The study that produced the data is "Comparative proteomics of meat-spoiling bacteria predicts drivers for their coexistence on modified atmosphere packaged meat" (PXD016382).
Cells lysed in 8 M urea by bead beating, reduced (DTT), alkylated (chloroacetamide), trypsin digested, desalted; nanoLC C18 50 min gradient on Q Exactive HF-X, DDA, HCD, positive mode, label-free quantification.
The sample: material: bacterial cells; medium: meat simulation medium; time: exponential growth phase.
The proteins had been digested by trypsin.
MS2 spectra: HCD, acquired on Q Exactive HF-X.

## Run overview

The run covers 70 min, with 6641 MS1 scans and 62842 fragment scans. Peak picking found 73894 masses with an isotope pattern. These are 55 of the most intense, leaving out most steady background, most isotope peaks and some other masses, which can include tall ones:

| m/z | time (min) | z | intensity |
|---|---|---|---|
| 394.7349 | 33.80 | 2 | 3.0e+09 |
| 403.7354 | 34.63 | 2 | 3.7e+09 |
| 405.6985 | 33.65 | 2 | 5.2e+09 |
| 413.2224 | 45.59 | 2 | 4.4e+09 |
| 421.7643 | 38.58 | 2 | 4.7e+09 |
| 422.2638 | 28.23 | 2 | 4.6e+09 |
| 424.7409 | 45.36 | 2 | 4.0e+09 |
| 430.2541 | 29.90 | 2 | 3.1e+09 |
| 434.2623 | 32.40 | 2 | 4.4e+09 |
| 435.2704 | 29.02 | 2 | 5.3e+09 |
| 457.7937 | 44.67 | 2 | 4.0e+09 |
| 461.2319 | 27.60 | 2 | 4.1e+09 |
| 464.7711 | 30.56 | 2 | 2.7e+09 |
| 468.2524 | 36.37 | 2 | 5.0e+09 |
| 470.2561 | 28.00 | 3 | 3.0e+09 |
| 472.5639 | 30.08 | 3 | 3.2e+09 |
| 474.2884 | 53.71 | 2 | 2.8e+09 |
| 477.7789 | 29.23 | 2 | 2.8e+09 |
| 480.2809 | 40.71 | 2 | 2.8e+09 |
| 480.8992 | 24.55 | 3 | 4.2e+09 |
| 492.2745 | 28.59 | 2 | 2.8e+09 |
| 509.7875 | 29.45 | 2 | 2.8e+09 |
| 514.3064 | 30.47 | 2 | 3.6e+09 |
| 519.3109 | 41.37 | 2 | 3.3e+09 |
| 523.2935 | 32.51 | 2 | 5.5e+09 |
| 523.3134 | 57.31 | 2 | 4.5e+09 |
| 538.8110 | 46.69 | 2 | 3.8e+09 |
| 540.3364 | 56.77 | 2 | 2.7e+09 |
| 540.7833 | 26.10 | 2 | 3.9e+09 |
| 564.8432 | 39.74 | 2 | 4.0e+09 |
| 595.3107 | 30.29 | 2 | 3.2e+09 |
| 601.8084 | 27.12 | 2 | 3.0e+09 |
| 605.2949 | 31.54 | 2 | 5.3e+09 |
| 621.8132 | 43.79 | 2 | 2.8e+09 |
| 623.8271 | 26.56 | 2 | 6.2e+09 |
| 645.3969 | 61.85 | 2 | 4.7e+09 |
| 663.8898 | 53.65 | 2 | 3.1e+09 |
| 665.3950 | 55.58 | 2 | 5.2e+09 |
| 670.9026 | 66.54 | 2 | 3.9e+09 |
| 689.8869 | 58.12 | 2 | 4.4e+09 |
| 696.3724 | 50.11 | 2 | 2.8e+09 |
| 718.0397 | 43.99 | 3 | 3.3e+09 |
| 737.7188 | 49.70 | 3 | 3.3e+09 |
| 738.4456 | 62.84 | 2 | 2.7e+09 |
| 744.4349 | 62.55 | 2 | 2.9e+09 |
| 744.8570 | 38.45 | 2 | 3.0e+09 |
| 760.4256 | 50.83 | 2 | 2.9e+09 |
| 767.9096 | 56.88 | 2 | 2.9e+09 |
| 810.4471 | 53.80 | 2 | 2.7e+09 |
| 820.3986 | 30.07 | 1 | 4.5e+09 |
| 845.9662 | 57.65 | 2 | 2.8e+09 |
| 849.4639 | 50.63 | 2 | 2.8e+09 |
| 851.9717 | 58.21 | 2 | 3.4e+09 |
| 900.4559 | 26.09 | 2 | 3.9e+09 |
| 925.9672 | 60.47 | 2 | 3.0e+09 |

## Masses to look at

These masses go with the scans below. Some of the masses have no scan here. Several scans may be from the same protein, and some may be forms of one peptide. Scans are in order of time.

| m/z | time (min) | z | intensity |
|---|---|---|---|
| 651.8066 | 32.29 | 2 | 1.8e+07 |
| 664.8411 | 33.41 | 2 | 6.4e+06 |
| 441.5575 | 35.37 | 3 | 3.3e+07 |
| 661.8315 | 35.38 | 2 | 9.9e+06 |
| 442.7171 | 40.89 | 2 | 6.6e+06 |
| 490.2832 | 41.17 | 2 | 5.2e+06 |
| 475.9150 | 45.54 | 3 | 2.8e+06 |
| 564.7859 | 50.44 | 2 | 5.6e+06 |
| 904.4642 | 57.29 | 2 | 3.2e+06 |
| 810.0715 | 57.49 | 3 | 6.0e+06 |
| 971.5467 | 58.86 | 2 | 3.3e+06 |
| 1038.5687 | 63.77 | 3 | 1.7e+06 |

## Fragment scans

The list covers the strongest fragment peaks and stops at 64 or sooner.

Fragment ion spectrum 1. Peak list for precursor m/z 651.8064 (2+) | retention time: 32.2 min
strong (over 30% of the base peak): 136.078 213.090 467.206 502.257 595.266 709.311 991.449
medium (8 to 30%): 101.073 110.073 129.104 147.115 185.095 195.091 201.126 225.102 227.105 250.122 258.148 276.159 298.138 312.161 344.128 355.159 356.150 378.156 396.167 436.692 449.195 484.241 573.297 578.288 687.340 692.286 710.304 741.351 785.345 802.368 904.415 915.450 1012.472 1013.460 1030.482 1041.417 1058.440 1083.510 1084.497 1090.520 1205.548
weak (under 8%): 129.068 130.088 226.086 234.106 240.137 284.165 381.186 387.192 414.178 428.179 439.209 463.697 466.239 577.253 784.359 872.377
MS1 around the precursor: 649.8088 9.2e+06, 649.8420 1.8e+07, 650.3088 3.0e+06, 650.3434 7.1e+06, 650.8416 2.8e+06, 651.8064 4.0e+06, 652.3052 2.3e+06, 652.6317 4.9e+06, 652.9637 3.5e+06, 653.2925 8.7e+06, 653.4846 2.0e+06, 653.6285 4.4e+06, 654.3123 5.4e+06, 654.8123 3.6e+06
Fragment assignments: -
Sequence: none found

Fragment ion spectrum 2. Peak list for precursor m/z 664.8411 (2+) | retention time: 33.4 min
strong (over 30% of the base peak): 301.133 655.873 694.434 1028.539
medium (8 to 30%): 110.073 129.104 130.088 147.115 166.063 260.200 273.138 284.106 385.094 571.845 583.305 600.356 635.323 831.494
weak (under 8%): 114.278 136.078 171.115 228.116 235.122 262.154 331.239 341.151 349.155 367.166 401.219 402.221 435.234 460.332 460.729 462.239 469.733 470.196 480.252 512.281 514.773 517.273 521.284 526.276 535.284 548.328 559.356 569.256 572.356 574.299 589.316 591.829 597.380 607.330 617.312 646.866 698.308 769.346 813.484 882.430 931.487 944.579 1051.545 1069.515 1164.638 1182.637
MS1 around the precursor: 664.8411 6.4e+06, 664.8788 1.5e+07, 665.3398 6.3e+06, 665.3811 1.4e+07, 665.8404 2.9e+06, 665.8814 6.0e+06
Fragment assignments: 147.115 (y1); 260.200 (y2); 331.239 (y3); 559.356 (y5); 931.487 (y8); 1028.539 (y9); 514.773 (y9 2+); 583.305 (y10 2+); 301.133 (b2); 129.104 (y1-H2O); 130.088 (y1-NH3); 574.299 (y10-H2O 2+); 273.138 (a2); 235.122 (HP internal); 341.151 (PNE internal); 470.196 (PNEE internal); 698.308 (PNEEVE internal); 110.073 (immonium H); 136.078 (immonium Y)
Sequence: YHPNEEVEALK
Assignment confidence: 0.90
Source protein: Energy-coupling factor ABC transporter ATP-binding protein (RAK27_12350, A0AAW9K4F4)

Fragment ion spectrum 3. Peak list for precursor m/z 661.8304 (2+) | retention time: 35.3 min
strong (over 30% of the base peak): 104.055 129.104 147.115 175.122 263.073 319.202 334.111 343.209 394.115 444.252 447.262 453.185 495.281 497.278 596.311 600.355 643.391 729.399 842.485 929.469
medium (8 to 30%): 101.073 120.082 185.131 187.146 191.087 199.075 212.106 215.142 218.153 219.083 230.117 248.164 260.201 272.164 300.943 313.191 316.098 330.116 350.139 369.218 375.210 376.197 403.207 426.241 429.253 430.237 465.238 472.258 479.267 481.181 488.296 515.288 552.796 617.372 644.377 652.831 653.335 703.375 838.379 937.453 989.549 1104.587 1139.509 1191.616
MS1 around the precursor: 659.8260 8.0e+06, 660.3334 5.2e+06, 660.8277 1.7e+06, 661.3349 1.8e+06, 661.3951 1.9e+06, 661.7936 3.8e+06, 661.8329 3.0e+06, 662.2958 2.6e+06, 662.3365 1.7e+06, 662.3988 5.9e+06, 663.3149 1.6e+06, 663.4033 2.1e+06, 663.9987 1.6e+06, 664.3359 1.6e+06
Fragment assignments: 175.122 (y1); 472.258 (y4); 600.355 (y5); 729.399 (y6); 842.485 (y7); 989.549 (y8); 495.281 (y8 2+); 1104.587 (y9); 552.796 (y9 2+); 1191.616 (y10); 596.311 (y10 2+); 219.083 (b2); 334.111 (b3); 481.181 (b4); 316.098 (b3-H2O); 191.087 (a2); 453.185 (a4); 652.831 (prec-H2O 2+); 350.139 (SDF internal); 426.241 (KEPA internal); 104.055 (immonium M); 120.082 (immonium F); 653.335 (prec-H2O 2+ isotope)
Sequence: MSDFIEKEPAR
Assignment confidence: 0.99
Source protein: Energy-coupling factor ABC transporter ATP-binding protein (RAK27_12350, A0AAW9K4F4)

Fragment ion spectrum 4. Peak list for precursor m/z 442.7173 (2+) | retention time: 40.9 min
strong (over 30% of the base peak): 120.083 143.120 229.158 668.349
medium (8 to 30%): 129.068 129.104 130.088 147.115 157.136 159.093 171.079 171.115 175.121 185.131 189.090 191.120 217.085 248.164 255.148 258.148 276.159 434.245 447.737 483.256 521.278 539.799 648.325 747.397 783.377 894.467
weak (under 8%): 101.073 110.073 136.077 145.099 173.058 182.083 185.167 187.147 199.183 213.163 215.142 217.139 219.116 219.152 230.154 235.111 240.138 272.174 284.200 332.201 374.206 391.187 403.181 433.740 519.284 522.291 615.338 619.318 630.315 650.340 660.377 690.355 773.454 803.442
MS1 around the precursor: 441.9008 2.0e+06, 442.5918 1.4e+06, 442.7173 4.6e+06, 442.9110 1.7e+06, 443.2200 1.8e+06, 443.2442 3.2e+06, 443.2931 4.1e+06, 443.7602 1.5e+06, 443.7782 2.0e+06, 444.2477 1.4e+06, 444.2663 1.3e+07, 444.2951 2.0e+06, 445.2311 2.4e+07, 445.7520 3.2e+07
Fragment assignments: 147.115 (y1); 248.164 (y2); 434.245 (y3); 521.278 (y4); 668.349 (y5); 783.377 (y6); 217.085 (b2); 129.104 (y1-H2O); 130.088 (y1-NH3); 230.154 (y2-H2O); 650.340 (y5-H2O); 189.090 (a2); 120.083 (immonium F); 159.093 (immonium W)
Sequence: TDFSWTK
Assignment confidence: 0.99
Source protein: mannosyl-glycoprotein endo-beta-N-acetylglucosaminidase (RAK27_10145, A0AAW9K6L4)

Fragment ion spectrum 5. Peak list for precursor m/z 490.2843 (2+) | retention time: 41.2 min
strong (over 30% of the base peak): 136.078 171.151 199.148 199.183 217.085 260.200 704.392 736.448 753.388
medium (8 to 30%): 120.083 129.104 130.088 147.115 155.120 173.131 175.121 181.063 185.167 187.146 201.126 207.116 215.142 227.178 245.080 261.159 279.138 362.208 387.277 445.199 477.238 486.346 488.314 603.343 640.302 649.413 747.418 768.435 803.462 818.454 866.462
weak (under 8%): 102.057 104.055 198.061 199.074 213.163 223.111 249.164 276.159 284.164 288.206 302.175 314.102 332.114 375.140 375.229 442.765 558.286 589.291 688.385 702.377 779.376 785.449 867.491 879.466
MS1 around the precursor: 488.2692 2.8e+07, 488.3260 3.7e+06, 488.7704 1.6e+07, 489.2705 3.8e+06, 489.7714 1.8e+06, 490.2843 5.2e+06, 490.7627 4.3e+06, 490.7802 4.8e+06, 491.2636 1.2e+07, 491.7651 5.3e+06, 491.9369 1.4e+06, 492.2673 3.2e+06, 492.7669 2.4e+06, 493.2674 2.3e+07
Fragment assignments: 147.115 (y1); 261.159 (y2); 362.208 (y3); 477.238 (y4); 640.302 (y5); 753.388 (y6); 227.178 (b2); 129.104 (y1-H2O); 130.088 (y1-NH3); 199.183 (a2); 136.078 (immonium Y)
Sequence: LLIYDTNK
Assignment confidence: 0.99
Source protein: mannosyl-glycoprotein endo-beta-N-acetylglucosaminidase (RAK27_10145, A0AAW9K6L4)
Probable second peptide in the scan: DESYVVIR [z=2] - 175.121 (y1); 245.080 (b2); 288.206 (y2); 332.114 (b3); 387.277 (y3); 486.346 (y4); 649.413 (y5); 736.448 (y6)

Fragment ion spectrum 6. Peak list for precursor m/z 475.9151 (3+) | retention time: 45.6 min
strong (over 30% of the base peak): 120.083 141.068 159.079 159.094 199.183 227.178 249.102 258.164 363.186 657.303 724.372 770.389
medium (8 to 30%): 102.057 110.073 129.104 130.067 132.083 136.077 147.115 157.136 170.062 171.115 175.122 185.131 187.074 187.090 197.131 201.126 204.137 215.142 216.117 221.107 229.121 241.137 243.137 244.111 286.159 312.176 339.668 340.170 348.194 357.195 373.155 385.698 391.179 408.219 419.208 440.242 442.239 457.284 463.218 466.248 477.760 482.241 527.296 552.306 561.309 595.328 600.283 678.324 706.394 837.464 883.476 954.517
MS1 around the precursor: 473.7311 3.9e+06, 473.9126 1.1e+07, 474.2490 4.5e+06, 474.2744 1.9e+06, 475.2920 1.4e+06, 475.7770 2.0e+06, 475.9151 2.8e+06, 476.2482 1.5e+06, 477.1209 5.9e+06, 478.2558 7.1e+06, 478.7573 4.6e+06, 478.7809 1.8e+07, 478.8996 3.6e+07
Fragment assignments: 147.115 (y1); 204.137 (y2); 348.194 (y4); 463.218 (y5); 600.283 (y6); 657.303 (y7); 770.389 (y8); 385.698 (y8 2+); 883.476 (y9); 442.239 (y9 2+); 954.517 (y10); 477.760 (y10 2+); 527.296 (y11 2+); 187.074 (b2); 373.155 (b3); 129.104 (y1-H2O); 159.079 (a2); 357.195 (WVA internal); 102.057 (immonium E); 110.073 (immonium H); 159.094 (immonium W)
Sequence: GEWVAIIGHN[Deamidated]GSGK
Assignment confidence: 0.99
Source protein: Energy-coupling factor ABC transporter ATP-binding protein (RAK27_12350, A0AAW9K4F4)

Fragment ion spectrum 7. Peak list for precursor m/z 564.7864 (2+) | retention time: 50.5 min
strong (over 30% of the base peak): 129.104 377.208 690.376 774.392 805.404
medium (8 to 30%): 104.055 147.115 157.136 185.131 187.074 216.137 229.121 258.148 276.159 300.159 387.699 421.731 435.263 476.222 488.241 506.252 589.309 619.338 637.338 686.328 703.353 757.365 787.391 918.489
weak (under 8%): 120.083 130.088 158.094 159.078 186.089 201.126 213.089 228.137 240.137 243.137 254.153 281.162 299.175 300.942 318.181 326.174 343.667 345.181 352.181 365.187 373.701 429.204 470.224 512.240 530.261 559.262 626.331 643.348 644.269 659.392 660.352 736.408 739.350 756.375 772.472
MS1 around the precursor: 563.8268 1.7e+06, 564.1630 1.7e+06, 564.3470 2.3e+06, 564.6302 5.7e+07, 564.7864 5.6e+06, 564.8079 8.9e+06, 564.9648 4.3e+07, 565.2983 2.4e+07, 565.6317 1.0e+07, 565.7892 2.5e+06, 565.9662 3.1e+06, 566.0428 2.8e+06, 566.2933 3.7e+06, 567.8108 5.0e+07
Fragment assignments: 637.338 (y5); 736.408 (y6); 158.094 (y1-NH3); 104.055 (immonium M); 120.083 (immonium F)
Sequence: GGMFVYAIDR
Assignment confidence: 0.55
Source protein: mannosyl-glycoprotein endo-beta-N-acetylglucosaminidase (RAK27_10145, A0AAW9K6L4), if the peptide is right

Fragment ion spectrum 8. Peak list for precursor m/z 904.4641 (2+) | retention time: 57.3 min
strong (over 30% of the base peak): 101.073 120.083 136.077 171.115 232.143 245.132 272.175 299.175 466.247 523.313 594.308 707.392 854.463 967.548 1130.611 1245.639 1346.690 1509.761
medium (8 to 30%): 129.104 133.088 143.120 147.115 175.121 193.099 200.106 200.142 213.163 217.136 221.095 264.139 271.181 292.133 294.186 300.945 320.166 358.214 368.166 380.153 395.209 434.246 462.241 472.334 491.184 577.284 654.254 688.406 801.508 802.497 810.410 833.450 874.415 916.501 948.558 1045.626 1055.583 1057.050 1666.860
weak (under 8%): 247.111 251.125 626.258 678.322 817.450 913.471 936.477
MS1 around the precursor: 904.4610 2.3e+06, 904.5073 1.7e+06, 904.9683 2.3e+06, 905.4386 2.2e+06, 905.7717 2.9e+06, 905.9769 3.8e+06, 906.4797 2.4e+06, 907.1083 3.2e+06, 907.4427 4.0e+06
Fragment assignments: 175.121 (y1); 232.143 (y2); 395.209 (y3); 466.247 (y4); 594.308 (y5); 707.392 (y6); 854.463 (y7); 967.548 (y8); 1130.611 (y9); 1245.639 (y10); 1346.690 (y11); 1509.761 (y12); 171.115 (b2); 299.175 (b3); 462.241 (b4); 678.322 (b6); 577.284 (y5-NH3); 810.410 (y13-H2O 2+); 143.120 (a2); 271.181 (a3); 434.246 (a4); 193.099 (YG-CO internal); 200.106 (AQ internal); 221.095 (YG internal); 264.139 (QY-CO internal); 292.133 (QY internal); 380.153 (YTD internal); 101.073 (immonium Q); 120.083 (immonium F); 136.077 (immonium Y)
Sequence: VAQYTDYLFLQAYGR
Assignment confidence: 0.99
Source protein: mannosyl-glycoprotein endo-beta-N-acetylglucosaminidase (RAK27_10145, A0AAW9K6L4)

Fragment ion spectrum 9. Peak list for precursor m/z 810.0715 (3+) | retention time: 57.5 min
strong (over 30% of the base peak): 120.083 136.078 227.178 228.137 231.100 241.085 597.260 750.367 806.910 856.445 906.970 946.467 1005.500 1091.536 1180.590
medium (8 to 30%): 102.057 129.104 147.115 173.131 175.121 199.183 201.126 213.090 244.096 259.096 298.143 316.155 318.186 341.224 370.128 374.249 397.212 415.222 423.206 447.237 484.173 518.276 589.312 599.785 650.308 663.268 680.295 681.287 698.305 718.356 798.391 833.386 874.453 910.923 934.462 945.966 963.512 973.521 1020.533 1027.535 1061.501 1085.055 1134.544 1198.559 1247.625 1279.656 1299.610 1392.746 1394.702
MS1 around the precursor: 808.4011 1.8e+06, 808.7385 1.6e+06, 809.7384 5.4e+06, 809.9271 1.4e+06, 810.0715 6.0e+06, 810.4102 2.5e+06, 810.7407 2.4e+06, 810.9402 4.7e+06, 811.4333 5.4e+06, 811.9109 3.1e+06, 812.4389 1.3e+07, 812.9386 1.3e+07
Fragment assignments: 175.121 (y1); 447.237 (y4); 518.276 (y5); 589.312 (y6); 718.356 (y7); 833.386 (y8); 946.467 (y9); 1061.501 (y10); 1198.559 (y11); 599.785 (y11 2+); 1299.610 (y12); 650.308 (y12 2+); 750.367 (y14 2+); 806.910 (y15 2+); 856.445 (y16 2+); 906.970 (y17 2+); 963.512 (y18 2+); 1020.533 (y19 2+); 1085.055 (y20 2+); 259.096 (b2); 798.391 (y15-NH3 2+); 241.085 (b2-H2O); 370.128 (b3-H2O); 484.173 (b4-H2O); 597.260 (b5-H2O); 698.305 (b6-H2O); 102.057 (a1); 231.100 (a2); 173.131 (TV-CO internal); 201.126 (TV internal); 228.137 (NL internal); 244.096 (EN internal)
Sequence: EEENLTVISITHDIDEAASANR via the M+1 peak
Assignment confidence: 0.99
Source protein: Energy-coupling factor ABC transporter ATP-binding protein (RAK27_12350, A0AAW9K4F4)

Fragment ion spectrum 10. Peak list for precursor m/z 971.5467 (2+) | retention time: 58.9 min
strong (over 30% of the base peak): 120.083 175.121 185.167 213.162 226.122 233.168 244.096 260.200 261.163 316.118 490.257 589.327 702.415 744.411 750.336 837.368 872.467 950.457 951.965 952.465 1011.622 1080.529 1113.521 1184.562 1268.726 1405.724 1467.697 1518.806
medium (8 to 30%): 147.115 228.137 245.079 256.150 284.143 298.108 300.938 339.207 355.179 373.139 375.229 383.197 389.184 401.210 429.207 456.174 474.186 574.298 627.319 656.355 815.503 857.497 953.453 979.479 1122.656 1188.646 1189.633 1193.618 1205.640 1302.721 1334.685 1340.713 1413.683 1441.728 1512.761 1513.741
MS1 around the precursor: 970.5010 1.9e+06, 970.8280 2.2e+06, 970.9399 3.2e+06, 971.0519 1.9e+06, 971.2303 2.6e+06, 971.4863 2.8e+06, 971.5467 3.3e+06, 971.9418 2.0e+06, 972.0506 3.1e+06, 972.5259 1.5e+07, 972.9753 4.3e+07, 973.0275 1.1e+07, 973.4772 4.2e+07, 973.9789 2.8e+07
Fragment assignments: -
Sequence: unknown

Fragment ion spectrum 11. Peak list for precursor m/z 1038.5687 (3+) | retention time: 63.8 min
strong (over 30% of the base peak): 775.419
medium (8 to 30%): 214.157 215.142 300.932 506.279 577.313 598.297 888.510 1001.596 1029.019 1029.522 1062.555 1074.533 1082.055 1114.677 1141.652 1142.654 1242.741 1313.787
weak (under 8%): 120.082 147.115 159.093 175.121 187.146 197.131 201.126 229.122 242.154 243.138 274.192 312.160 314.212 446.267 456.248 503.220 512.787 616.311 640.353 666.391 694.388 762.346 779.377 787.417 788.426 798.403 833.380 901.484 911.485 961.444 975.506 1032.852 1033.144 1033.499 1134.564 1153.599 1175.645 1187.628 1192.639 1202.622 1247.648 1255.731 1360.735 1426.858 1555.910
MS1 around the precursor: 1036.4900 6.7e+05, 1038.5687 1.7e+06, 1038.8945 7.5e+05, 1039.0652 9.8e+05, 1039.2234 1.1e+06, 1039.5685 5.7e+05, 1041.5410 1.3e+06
Fragment assignments: 175.121 (y1); 274.192 (y2); 775.419 (y6); 1033.499 (y8); 1134.564 (y9); 1247.648 (y10); 1360.735 (y11); 215.142 (b2); 197.131 (b2-H2O); 312.160 (b3-NH3); 666.391 (b7-NH3); 187.146 (a2); 159.093 (immonium W)
Sequence: TINGLLAPTNGTVTVGNQLLTEETVWDVR via the M+2 peak
Assignment confidence: 0.55
Lower-ranked matches: TIN[Deamidated]GLLAPTNGTVTVGNQLLTEETVWDVR via the M+1 peak [0.25]; TINGLLAPTN[Deamidated]GTVTVGNQLLTEETVWDVR via the M+1 peak [0.05]
Either deamidation, or the instrument picked a heavier isotope.
Source protein: Energy-coupling factor ABC transporter ATP-binding protein (RAK27_12350, A0AAW9K4F4)

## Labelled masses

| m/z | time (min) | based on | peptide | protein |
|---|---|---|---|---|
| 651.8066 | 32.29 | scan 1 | unknown | - |
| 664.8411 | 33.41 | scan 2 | YHPNEEVEALK | Energy-coupling factor ABC transporter ATP-binding protein (A0AAW9K4F4) |
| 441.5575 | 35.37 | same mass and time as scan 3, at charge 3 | MSDFIEKEPAR | Energy-coupling factor ABC transporter ATP-binding protein (A0AAW9K4F4) |
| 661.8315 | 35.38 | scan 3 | MSDFIEKEPAR | Energy-coupling factor ABC transporter ATP-binding protein (A0AAW9K4F4) |
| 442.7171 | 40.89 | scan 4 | TDFSWTK | mannosyl-glycoprotein endo-beta-N-acetylglucosaminidase (A0AAW9K6L4) |
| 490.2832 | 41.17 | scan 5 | LLIYDTNK | mannosyl-glycoprotein endo-beta-N-acetylglucosaminidase (A0AAW9K6L4) |
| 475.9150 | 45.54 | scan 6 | GEWVAIIGHN[Deamidated]GSGK | Energy-coupling factor ABC transporter ATP-binding protein (A0AAW9K4F4) |
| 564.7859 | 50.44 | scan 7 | GGMFVYAIDR (uncertain) | mannosyl-glycoprotein endo-beta-N-acetylglucosaminidase (A0AAW9K6L4), if the peptide is right |
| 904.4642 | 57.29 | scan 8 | VAQYTDYLFLQAYGR | mannosyl-glycoprotein endo-beta-N-acetylglucosaminidase (A0AAW9K6L4) |
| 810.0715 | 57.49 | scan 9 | EEENLTVISITHDIDEAASANR via the M+1 peak | Energy-coupling factor ABC transporter ATP-binding protein (A0AAW9K4F4) |
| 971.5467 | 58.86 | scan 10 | unknown | - |
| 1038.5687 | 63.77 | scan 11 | TINGLLAPTNGTVTVGNQLLTEETVWDVR via the M+2 peak (uncertain) | Energy-coupling factor ABC transporter ATP-binding protein (A0AAW9K4F4) |

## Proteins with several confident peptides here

- Scans 2, 3, 6, 9 and 11: 5 peptides of Energy-coupling factor ABC transporter ATP-binding protein (RAK27_12350, A0AAW9K4F4). These scans cover residues 14-24, 33-46, 52-80, 130-140 and 188-209 of its 279 residues.
- Scans 4, 5 and 8: 3 peptides of mannosyl-glycoprotein endo-beta-N-acetylglucosaminidase (RAK27_10145, A0AAW9K6L4). These scans cover residues 188-195, 204-218 and 302-308 of its 316 residues. Scan 7 may belong here too.